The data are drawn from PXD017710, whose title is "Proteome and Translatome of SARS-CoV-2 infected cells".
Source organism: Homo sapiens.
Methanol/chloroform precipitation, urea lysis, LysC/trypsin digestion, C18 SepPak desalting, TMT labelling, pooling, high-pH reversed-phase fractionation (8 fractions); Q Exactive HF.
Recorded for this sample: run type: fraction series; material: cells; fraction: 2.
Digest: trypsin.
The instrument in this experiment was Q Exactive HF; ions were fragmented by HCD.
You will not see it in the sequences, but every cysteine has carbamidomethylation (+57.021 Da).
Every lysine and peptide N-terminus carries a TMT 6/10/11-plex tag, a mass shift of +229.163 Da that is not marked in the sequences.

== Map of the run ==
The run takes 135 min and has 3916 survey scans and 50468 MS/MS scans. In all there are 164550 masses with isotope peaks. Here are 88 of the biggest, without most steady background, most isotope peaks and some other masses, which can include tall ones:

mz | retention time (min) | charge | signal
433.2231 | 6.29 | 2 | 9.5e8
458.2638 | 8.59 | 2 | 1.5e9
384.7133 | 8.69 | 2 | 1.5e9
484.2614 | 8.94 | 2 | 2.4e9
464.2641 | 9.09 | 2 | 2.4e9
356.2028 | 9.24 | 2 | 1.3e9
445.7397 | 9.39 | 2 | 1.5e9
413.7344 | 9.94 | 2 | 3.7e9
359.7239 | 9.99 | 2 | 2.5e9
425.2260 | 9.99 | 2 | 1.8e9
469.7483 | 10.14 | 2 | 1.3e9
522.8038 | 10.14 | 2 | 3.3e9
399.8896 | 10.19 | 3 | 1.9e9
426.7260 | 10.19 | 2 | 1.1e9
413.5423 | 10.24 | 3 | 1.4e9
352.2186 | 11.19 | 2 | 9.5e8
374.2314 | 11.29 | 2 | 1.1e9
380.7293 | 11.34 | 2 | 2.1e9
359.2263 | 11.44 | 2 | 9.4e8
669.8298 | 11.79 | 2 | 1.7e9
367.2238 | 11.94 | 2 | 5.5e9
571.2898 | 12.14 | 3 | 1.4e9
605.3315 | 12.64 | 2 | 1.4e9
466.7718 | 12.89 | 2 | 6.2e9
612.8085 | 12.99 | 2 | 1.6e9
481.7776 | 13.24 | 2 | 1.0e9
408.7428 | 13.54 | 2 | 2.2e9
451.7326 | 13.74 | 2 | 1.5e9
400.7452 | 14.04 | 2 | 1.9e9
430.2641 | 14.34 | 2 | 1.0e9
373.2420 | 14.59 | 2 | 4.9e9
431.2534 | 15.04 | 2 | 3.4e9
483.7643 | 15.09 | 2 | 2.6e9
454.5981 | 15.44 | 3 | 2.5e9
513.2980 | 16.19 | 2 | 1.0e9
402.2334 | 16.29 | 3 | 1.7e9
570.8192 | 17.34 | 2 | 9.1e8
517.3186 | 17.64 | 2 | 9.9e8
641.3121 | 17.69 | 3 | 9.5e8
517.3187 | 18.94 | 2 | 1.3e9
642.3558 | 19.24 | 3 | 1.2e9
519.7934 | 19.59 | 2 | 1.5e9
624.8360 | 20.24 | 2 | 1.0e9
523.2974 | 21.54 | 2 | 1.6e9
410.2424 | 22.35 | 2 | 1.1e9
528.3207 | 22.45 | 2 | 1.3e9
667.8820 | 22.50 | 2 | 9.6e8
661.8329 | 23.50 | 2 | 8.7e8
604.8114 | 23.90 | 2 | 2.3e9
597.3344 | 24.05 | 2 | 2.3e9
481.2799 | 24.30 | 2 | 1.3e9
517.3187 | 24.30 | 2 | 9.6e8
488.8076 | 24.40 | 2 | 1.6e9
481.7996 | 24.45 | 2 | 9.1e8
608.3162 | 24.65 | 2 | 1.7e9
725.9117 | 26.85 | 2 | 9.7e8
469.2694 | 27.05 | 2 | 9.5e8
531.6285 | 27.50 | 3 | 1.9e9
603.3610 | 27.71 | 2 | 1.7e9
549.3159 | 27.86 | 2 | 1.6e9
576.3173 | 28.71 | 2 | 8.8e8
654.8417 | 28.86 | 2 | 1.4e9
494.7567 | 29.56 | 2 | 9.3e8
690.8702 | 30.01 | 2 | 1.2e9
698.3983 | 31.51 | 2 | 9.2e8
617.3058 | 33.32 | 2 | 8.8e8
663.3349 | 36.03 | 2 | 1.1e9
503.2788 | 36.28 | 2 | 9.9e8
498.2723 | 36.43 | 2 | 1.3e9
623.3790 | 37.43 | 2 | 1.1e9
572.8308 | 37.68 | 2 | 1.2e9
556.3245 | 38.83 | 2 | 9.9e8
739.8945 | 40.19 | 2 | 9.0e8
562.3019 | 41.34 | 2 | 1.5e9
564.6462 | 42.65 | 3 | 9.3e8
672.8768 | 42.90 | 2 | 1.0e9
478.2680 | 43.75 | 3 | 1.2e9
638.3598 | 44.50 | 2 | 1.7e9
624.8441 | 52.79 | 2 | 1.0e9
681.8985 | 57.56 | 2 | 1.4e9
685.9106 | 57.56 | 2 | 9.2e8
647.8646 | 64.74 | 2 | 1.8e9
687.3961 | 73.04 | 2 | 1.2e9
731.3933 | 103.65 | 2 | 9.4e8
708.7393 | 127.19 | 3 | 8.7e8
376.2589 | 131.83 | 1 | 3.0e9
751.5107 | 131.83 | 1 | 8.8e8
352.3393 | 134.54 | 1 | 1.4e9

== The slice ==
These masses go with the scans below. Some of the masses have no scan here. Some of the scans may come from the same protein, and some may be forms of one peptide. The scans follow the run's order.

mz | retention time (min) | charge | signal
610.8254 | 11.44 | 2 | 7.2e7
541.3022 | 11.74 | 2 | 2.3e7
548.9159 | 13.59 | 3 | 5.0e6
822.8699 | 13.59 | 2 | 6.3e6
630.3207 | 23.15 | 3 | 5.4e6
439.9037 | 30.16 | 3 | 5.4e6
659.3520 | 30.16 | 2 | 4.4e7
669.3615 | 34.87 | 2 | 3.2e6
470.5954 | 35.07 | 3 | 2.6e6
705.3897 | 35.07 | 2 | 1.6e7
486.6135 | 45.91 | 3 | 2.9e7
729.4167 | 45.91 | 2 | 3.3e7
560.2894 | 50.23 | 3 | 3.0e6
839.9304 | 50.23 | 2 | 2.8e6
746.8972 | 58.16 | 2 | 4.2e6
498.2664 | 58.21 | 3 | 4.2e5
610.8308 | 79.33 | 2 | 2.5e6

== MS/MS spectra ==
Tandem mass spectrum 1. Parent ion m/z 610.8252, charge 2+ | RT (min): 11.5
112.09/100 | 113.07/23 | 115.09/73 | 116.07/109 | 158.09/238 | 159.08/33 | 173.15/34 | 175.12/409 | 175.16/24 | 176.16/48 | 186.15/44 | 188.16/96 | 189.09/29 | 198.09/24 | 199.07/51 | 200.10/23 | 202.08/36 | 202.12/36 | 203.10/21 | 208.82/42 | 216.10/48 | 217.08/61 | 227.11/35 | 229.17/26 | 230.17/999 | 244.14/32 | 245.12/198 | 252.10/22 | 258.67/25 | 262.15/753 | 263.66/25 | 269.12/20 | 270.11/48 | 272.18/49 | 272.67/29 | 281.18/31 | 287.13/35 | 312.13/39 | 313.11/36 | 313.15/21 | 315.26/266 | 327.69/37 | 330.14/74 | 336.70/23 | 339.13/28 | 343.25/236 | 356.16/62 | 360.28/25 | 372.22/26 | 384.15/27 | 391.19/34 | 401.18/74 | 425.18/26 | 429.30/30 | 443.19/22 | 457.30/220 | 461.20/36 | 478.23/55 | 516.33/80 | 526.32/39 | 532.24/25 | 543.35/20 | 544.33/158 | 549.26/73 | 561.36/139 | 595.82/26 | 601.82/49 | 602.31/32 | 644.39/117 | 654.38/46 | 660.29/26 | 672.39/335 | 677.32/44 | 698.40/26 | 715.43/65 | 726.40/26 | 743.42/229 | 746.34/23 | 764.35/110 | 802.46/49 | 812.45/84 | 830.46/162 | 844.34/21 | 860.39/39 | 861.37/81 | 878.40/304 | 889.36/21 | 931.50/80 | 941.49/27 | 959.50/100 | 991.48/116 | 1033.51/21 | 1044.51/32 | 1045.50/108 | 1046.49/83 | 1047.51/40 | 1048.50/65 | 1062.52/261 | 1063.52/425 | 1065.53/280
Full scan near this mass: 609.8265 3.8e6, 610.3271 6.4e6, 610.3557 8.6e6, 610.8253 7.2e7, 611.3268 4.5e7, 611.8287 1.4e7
Fragment annotation: 175.12: y1 | 262.15: y2 | 391.19: y3 | 478.23: y4 | 549.26: y5 | 677.32: y6 | 764.35: y7 | 878.40: y8 | 343.25: b1 | 457.30: b2 | 544.33: b3 | 672.39: b4 | 743.42: b5 | 830.46: b6 | 959.50: b7 | 158.09: y1-17 | 244.14: y2-18 | 245.12: y2-17 | 461.20: y4-17 | 532.24: y5-17 | 660.29: y6-17 | 746.34: y7-18 | 860.39: y8-18 | 861.37: y8-17 | 526.32: b3-18 | 654.38: b4-18 | 726.40: b5-17 | 812.45: b6-18 | 941.49: b7-18 | 315.26: a1 | 429.30: a2 | 516.33: a3 | 644.39: a4 | 715.43: a5 | 802.46: a6 | 931.50: a7 | 601.82: p-18^2+ | 602.31: p-17^2+ | 159.08: int. AS | 189.09: int. SE-28 | 198.09: int. SQ-18 | 199.07: int. SE-18 | 200.10: int. QA | 202.08: int. NS | 216.10: int. SQ | 217.08: int. SE | 269.12: int. SQA-18 | 287.13: int. SQA | 312.13: int. NSQ-18 | 330.14: int. NSQ | 401.18: int. NSQA | 112.09: imm. R-17 | 230.17: intact tag
Call: INSQASESR (high, 99%)

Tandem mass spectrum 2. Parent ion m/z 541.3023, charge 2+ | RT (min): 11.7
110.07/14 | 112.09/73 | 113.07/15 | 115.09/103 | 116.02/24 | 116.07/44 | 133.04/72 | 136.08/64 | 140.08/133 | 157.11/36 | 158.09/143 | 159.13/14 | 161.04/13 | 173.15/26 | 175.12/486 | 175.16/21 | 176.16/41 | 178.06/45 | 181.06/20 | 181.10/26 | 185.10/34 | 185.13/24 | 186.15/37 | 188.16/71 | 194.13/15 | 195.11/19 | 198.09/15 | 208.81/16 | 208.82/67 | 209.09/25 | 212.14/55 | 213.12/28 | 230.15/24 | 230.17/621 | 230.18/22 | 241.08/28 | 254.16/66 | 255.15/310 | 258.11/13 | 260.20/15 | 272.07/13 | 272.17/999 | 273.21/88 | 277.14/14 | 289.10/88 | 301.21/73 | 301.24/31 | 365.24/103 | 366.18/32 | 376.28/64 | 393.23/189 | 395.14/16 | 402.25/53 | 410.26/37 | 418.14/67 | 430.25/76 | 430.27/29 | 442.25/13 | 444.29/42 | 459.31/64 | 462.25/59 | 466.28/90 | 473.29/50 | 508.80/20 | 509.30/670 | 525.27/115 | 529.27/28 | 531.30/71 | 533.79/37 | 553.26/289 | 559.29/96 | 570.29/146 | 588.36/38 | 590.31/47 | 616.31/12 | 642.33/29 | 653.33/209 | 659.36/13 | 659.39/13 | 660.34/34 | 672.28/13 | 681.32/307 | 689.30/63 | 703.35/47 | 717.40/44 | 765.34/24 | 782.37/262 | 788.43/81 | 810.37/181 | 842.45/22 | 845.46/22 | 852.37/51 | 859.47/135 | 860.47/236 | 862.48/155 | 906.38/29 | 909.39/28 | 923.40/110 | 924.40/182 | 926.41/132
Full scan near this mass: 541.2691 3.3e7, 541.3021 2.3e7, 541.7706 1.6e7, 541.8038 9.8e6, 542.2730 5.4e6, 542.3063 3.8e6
Fragment annotation: nothing assigned
Call: unknown

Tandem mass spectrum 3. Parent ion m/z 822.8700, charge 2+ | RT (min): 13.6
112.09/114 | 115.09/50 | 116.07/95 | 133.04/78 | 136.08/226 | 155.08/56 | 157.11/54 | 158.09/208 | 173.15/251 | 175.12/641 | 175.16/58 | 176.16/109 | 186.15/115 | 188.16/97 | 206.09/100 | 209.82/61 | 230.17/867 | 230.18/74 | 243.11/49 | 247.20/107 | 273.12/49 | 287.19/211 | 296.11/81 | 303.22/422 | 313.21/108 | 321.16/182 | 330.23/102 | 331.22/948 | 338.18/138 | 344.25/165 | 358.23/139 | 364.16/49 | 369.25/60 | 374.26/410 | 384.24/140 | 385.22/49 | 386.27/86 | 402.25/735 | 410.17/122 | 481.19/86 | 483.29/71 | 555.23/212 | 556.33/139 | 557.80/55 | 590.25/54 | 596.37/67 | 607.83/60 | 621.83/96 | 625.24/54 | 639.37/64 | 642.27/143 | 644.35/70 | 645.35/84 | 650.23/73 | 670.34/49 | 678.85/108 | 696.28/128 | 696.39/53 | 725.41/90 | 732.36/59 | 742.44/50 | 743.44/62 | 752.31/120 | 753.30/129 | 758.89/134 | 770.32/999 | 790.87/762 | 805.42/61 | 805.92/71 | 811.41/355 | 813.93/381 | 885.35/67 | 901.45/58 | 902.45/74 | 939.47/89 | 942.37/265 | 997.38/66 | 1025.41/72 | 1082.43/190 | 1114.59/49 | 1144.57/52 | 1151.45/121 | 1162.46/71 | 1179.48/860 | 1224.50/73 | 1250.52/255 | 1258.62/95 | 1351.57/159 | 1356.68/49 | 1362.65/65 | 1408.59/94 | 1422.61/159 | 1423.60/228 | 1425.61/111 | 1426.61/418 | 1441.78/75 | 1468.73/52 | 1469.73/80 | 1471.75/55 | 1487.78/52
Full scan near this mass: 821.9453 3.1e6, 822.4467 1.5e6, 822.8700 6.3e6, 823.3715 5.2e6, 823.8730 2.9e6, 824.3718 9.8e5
Fragment annotation: 175.12: y1 | 338.18: y2 | 555.23: y4 | 642.27: y5 | 770.32: y6 | 885.35: y7 | 942.37: y8 | 331.22: b1 | 402.25: b2 | 556.33: b4 | 157.11: y1-18 | 158.09: y1-17 | 321.16: y2-17 | 481.19: y3-17 | 625.24: y5-17 | 752.31: y6-18 | 753.30: y6-17 | 1025.41: y9-64 | 1082.43: y10-64 | 1179.48: y11-64 | 1250.52: y12-64 | 384.24: b2-18 | 639.37: b5-64 | 696.39: b6-64 | 811.41: b7-64 | 939.47: b8-64 | 303.22: a1 | 374.26: a2 | 790.87: p-64^2+ | 273.12: int. QSG | 112.09: imm. R-17 | 133.04: imm. C(cam) | 136.08: imm. Y | 230.17: intact tag
Call: TAPGM[Oxidation]GDQSGCYR (high, 99%)

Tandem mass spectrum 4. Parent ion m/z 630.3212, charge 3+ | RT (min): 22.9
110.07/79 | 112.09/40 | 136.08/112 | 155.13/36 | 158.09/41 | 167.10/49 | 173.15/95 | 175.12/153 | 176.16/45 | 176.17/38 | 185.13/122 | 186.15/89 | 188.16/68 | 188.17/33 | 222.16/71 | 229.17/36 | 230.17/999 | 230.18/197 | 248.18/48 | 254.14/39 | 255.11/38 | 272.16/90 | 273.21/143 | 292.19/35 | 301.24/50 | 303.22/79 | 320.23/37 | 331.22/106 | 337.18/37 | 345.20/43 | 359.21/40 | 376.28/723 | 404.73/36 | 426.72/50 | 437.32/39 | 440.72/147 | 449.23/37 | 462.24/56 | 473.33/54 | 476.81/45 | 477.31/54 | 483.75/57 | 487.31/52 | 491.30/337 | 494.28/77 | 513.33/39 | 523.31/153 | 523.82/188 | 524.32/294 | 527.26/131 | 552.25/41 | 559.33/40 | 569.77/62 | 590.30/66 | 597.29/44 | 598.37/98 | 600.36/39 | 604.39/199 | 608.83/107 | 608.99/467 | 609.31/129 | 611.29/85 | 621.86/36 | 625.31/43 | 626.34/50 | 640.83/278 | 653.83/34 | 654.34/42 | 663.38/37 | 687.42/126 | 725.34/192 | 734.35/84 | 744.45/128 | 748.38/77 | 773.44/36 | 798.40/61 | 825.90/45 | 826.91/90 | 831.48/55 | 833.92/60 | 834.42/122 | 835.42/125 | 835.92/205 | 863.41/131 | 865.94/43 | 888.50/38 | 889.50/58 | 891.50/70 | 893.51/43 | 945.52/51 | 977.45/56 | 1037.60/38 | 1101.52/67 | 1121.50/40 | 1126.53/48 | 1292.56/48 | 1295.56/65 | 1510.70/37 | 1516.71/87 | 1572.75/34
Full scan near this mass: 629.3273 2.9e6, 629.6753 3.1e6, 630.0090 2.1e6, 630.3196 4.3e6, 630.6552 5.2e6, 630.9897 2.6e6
Fragment annotation: 376.28: y1 | 491.30: y2 | 604.39: y3 | 404.73: y5^2+ | 640.83: y9^2+ | 331.22: b1 | 494.28: b2 | 609.31: b3 | 440.72: b5^2+ | 569.77: b8^2+ | 687.42: y4-64 | 744.45: y5-64 | 831.48: y6-64 | 945.52: y7-64 | 608.83: y9-64^2+ | 748.38: b4-17 | 863.41: b5-17 | 977.45: b6-17 | 1121.50: b8-17 | 303.22: a1 | 608.99: p-64^3+ | 112.09: imm. R-17 | 136.08: imm. Y | 230.17: intact tag
Call: TYDRDNSGM[Oxidation]IDK (high, 99%)

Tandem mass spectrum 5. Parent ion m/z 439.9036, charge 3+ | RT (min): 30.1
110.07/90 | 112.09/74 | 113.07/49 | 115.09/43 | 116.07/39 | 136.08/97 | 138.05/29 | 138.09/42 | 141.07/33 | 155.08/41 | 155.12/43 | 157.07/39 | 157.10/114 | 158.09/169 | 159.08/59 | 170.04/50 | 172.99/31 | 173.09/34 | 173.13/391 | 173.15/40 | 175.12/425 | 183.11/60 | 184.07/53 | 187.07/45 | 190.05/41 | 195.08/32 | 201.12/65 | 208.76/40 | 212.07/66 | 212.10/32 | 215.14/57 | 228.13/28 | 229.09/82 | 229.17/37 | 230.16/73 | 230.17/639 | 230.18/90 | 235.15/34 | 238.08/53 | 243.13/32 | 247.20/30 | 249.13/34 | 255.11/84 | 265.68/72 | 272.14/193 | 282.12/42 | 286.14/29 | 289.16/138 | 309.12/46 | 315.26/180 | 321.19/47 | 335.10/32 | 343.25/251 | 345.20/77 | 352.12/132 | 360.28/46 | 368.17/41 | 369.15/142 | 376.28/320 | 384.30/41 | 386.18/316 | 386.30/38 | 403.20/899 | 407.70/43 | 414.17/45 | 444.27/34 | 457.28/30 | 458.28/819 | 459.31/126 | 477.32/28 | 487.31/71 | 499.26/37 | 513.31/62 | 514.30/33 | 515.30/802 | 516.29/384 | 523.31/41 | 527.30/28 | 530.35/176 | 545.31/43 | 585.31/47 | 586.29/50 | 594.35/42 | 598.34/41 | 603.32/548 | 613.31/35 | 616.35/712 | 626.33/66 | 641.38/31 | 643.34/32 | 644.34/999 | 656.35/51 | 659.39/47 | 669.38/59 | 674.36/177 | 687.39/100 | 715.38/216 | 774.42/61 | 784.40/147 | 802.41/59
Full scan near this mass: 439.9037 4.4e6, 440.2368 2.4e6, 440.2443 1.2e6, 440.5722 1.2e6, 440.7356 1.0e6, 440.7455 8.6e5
Fragment annotation: 175.12: y1 | 289.16: y2 | 403.20: y3 | 516.29: y4 | 603.32: y5 | 674.36: y6 | 343.25: b1 | 458.28: b2 | 515.30: b3 | 644.34: b4 | 715.38: b5 | 802.41: b6 | 158.09: y1-17 | 272.14: y2-17 | 386.18: y3-17 | 499.26: y4-17 | 585.31: y5-18 | 586.29: y5-17 | 656.35: y6-18 | 626.33: b4-18 | 784.40: b6-18 | 315.26: a1 | 487.31: a3 | 616.35: a4 | 687.39: a5 | 774.42: a6 | 141.07: int. AS-18 | 159.08: int. AS | 173.13: int. SI-28 | 183.11: int. SI-18 | 187.07: int. GE | 201.12: int. SI | 228.13: int. IN | 229.09: int. NN | 112.09: imm. R-17 | 230.17: intact tag
Call: LDGEASINNR (high, 99%)

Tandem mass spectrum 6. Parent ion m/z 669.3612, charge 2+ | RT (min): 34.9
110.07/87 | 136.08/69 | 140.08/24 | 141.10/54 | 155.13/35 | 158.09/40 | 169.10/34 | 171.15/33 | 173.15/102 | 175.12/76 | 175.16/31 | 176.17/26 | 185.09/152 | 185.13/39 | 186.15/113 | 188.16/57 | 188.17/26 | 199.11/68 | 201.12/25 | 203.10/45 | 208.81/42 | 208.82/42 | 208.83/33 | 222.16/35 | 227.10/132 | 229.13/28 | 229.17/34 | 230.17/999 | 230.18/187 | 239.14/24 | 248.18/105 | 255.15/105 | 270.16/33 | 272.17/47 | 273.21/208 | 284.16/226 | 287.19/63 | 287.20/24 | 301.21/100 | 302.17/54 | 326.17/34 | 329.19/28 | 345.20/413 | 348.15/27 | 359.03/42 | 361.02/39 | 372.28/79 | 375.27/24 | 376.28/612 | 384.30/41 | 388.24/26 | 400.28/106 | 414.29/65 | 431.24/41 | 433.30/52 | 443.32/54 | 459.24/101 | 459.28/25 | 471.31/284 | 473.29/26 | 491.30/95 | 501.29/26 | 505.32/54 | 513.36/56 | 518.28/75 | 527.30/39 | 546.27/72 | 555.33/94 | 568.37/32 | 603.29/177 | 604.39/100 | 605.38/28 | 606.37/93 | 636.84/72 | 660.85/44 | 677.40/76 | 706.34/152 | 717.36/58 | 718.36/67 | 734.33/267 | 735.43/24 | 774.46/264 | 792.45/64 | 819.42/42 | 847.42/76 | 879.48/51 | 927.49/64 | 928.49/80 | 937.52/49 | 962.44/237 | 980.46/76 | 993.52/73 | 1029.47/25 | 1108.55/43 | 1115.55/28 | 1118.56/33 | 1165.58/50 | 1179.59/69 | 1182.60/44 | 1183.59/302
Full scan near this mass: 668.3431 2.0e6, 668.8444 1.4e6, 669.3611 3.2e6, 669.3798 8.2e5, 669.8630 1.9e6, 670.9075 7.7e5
Against scan 4, this peptide measures about 551.23 Da lighter. The peaks in common include scan 4's y1, y2 and y3.
Fragment annotation: 376.28: y1 | 491.30: y2 | 604.39: y3 | 735.43: y4 | 792.45: y5 | 879.48: y6 | 993.52: y7 | 345.20: b1 | 459.24: b2 | 546.27: b3 | 603.29: b4 | 734.33: b5 | 847.42: b6 | 962.44: b7 | 473.29: y2-18 | 431.24: a2 | 518.28: a3 | 706.34: a5 | 819.42: a6 | 660.85: p-17^2+ | 230.17: intact tag
Call: DNSGMIDK (high, 99%)

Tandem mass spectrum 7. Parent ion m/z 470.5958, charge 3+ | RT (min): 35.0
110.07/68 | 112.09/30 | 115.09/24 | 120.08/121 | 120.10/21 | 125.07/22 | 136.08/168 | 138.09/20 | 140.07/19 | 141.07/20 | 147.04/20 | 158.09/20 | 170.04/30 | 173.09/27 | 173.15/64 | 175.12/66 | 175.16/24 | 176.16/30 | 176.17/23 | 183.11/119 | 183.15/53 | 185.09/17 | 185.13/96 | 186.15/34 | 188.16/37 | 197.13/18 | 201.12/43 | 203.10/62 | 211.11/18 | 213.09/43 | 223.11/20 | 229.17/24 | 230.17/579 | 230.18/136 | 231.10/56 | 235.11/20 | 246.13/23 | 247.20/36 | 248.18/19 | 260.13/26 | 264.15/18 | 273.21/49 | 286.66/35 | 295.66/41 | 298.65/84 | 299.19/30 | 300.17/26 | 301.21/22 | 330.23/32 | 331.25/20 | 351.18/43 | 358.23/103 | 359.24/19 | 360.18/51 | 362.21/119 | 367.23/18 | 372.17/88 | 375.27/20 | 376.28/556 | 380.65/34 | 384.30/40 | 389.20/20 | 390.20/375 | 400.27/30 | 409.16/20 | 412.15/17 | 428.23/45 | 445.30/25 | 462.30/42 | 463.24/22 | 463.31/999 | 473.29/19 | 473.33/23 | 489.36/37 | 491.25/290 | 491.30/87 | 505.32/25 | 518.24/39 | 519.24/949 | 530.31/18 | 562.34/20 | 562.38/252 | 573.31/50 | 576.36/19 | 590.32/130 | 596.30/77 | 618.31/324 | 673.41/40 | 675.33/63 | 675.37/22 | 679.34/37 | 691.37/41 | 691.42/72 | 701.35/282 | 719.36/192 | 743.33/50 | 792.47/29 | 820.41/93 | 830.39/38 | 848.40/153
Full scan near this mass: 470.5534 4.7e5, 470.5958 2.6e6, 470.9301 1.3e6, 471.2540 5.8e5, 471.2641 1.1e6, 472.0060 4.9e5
Fragment annotation: 376.28: y1 | 463.31: y2 | 562.38: y3 | 691.42: y4 | 792.47: y5 | 390.20: b1 | 519.24: b2 | 618.31: b3 | 719.36: b4 | 848.40: b5 | 445.30: y2-18 | 673.41: y4-18 | 701.35: b4-18 | 830.39: b5-18 | 362.21: a1 | 491.25: a2 | 590.32: a3 | 691.37: a4 | 820.41: a5 | 183.11: int. VT-18 | 201.12: int. VT | 203.10: int. TE-28 | 213.09: int. TE-18 | 231.10: int. TE | 230.17: intact tag
Call: CEVTEVSK (high, 99%)

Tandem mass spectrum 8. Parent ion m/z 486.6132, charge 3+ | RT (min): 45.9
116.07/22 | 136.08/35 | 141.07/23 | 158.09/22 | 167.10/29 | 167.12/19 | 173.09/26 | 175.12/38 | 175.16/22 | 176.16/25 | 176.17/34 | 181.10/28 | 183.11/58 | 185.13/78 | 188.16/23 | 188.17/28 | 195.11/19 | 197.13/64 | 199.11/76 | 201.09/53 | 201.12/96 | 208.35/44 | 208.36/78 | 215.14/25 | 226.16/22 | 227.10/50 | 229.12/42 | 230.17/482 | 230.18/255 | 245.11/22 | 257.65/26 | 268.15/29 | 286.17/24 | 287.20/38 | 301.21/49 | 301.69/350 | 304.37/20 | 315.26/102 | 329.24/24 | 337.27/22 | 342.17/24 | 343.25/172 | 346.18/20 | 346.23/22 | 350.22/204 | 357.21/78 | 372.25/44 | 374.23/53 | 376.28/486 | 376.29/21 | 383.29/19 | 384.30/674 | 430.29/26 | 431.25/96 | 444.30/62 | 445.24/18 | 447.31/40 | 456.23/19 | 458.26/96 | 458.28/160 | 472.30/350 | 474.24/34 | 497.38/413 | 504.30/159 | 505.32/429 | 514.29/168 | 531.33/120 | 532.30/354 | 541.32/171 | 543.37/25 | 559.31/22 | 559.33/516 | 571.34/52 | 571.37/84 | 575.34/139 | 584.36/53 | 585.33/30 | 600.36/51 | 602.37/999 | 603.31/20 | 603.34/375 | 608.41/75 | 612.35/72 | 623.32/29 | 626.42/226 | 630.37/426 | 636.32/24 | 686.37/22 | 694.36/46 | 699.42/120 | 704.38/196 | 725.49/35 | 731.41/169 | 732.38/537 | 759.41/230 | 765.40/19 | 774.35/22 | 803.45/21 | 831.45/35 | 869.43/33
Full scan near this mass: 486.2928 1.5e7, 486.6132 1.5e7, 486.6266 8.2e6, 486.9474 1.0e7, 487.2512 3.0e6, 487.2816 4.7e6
Fragment annotation: 376.28: y1 | 505.32: y2 | 602.37: y3 | 301.69: y3^2+ | 699.42: y4 | 350.22: y4^2+ | 343.25: b1 | 472.30: b2 | 559.33: b3 | 630.37: b4 | 759.41: b5 | 584.36: y3-18 | 541.32: b3-18 | 612.35: b4-18 | 315.26: a1 | 444.30: a2 | 531.33: a3 | 731.41: a5 | 167.12: int. PP-28 | 173.09: int. AE-28 | 195.11: int. PP | 199.11: int. EP-28 | 201.09: int. AE | 227.10: int. EP | 230.17: intact tag
Call: LESAEPPEK (high, 99%)
Likely also present: VEIIANDQGNR (3+), giving 175.12: y1 | 346.18: y3 | 458.28: b2 | 474.24: y4 | 571.37: b3 | 774.35: y7

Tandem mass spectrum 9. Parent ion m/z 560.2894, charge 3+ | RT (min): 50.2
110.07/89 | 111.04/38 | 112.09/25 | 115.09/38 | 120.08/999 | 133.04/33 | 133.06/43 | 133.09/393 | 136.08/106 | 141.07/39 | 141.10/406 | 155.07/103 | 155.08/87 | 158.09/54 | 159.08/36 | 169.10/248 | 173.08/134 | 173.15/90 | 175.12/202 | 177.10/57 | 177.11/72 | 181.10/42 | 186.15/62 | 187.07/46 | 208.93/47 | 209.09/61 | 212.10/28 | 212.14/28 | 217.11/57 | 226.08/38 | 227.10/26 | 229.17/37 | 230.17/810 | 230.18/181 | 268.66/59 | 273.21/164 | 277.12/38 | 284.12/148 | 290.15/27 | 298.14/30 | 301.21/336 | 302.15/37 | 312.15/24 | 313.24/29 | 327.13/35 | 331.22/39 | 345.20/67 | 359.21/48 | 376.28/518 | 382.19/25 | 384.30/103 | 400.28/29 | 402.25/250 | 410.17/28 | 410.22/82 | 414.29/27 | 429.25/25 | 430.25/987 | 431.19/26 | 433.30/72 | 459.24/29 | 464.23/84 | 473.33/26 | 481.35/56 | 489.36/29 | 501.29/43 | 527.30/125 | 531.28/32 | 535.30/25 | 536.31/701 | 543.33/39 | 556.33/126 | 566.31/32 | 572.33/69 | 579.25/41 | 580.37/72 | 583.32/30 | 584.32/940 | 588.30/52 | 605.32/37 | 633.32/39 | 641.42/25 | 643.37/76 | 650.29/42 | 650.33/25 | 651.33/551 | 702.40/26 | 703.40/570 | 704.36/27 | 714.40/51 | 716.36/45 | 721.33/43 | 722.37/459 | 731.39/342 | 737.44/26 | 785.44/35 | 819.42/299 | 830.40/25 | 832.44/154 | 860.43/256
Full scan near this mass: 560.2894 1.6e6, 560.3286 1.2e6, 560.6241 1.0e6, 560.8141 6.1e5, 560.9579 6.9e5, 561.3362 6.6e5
Fragment annotation: 376.28: y1 | 536.31: y2 | 268.66: y2^2+ | 651.33: y3 | 722.37: y4 | 819.42: y5 | 410.22: y5^2+ | 301.21: b1 | 430.25: b2 | 527.30: b3 | 584.32: b4 | 731.39: b5 | 860.43: b6 | 633.32: y3-18 | 704.36: y4-18 | 566.31: b4-18 | 273.21: a1 | 402.25: a2 | 556.33: a4 | 703.40: a5 | 832.44: a6 | 141.10: int. PA-28 | 155.08: int. PG | 159.08: int. AD-28 | 169.10: int. PA | 187.07: int. AD | 209.09: int. EP-18 | 227.10: int. EP | 277.12: int. FE | 284.12: int. EPG | 298.14: int. EPA | 302.15: int. PGF | 431.19: int. EPGF | 120.08: imm. F | 133.04: imm. C(cam) | 230.17: intact tag
Call: AEPGFEPADCK (high, 99%)

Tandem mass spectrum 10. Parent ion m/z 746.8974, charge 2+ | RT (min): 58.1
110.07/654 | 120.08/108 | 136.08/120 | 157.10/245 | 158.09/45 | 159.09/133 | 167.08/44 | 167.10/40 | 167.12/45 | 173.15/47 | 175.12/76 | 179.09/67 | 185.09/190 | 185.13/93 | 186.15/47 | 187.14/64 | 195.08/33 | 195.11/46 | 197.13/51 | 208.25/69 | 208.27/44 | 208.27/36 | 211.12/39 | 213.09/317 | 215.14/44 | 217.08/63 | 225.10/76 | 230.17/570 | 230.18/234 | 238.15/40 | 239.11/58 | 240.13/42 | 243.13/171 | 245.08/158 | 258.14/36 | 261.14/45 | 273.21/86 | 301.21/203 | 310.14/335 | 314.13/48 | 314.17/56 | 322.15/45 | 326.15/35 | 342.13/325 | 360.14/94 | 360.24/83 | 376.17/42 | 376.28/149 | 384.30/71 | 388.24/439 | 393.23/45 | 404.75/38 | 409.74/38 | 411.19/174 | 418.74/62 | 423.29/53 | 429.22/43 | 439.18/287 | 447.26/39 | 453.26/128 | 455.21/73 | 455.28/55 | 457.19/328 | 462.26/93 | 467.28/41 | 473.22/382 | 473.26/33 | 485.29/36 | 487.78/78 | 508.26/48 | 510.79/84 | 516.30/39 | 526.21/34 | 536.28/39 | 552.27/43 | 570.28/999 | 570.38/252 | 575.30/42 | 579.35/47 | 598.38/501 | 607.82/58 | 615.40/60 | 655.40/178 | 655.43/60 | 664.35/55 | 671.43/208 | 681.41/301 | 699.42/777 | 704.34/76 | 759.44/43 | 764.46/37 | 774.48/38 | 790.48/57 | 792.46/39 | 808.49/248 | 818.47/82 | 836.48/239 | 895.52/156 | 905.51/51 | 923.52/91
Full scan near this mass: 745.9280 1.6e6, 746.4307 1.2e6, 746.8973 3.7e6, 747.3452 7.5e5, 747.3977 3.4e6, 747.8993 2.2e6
Fragment annotation: 261.14: y2 | 376.17: y3 | 473.22: y4 | 570.28: y5 | 301.21: b1 | 388.24: b2 | 485.29: b3 | 598.38: b4 | 699.42: b5 | 836.48: b6 | 418.74: b6^2+ | 923.52: b7 | 462.26: b7^2+ | 510.79: b8^2+ | 243.13: y2-18 | 455.21: y4-18 | 552.27: y5-18 | 467.28: b3-18 | 681.41: b5-18 | 818.47: b6-18 | 409.74: b6-18^2+ | 905.51: b7-18 | 453.26: b7-18^2+ | 607.82: b10-18^2+ | 273.21: a1 | 360.24: a2 | 570.38: a4 | 671.43: a5 | 808.49: a6 | 895.52: a7 | 157.10: int. SP-28 | 167.08: int. SP-18 | 167.12: int. PP-28 | 185.09: int. SP | 187.14: int. LT-28 | 195.11: int. PP | 197.13: int. LT-18 | 211.12: int. TH-28 | 213.09: int. PD | 215.14: int. LT | 217.08: int. DE-28 | 225.10: int. HS | 239.11: int. TH | 245.08: int. DE | 310.14: int. PPD | 322.15: int. HSP | 326.15: int. THS | 342.13: int. PDE | 439.18: int. PPDE | 536.28: int. PLTHS | 110.07: imm. H | 230.17: intact tag
Call: ASPLTHSPPDEL (high, 99%)

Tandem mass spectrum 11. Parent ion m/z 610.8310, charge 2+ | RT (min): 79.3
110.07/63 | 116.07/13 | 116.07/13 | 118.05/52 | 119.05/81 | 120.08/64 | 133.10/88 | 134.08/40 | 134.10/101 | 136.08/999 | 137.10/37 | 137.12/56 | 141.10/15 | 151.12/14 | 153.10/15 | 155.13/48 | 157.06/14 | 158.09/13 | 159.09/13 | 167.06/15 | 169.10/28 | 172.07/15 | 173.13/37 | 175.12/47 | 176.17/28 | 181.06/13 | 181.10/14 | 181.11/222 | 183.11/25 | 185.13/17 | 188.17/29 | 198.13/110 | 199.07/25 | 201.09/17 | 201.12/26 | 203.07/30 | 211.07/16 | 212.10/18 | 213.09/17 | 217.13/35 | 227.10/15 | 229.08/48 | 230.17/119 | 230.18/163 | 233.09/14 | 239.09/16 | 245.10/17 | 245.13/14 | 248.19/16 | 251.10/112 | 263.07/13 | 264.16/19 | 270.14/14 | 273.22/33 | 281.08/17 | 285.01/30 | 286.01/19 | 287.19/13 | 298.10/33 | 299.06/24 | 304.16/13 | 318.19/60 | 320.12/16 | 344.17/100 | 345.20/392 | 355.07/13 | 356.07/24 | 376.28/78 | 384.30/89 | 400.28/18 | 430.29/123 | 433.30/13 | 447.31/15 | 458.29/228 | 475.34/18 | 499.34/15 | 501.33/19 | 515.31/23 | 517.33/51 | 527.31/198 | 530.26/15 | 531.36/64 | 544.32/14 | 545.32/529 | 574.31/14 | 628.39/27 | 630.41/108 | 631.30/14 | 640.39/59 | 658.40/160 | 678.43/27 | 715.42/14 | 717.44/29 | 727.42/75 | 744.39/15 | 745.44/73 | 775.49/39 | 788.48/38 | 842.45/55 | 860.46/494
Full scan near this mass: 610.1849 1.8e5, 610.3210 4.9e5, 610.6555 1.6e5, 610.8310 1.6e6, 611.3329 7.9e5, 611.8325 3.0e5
Fragment annotation: nothing assigned
Call: not identified

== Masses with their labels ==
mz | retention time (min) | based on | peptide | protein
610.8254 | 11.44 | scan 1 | INSQASESR | ARID3A
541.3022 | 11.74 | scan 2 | unassigned | -
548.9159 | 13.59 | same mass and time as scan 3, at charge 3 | TAPGM[Oxidation]GDQSGCYR | RBM4 (or a close relative)
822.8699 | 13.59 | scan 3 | TAPGM[Oxidation]GDQSGCYR | RBM4 (or a close relative)
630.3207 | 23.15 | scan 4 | TYDRDNSGM[Oxidation]IDK | PDCD6
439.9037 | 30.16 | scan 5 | LDGEASINNR | AHSA1
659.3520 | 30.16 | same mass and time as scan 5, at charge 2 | LDGEASINNR | AHSA1
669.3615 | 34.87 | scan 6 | DNSGMIDK | PDCD6
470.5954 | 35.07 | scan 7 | CEVTEVSK | AHSA1
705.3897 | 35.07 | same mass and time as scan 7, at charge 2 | CEVTEVSK | AHSA1
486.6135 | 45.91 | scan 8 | LESAEPPEK | ARID3A
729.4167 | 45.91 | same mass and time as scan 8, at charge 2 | LESAEPPEK | ARID3A
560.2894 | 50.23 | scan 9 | AEPGFEPADCK | CEBPB
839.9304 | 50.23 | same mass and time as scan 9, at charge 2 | AEPGFEPADCK | CEBPB
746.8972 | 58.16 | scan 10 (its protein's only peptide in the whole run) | ASPLTHSPPDEL | CNPY3 (rests on one peptide)
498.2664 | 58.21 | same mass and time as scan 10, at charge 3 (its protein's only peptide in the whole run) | ASPLTHSPPDEL | CNPY3 (rests on one peptide)
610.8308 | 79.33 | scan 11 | unassigned | -

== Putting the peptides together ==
- Scans 1 and 8: 2 peptides of AT-rich interactive domain-containing protein 3A (ARID3A, Q99856). These scans cover residues 453-461 and 495-503 of its 593 residues.
- Scans 4 and 6: 2 peptides of Programmed cell death protein 6 (PDCD6, O75340). These scans cover residues 101-112 of its 191 residues.
- Scans 5 and 7: 2 peptides of Activator of 90 kDa heat shock protein ATPase homolog 1 (AHSA1, O95433). These scans cover residues 56-73 of its 338 residues.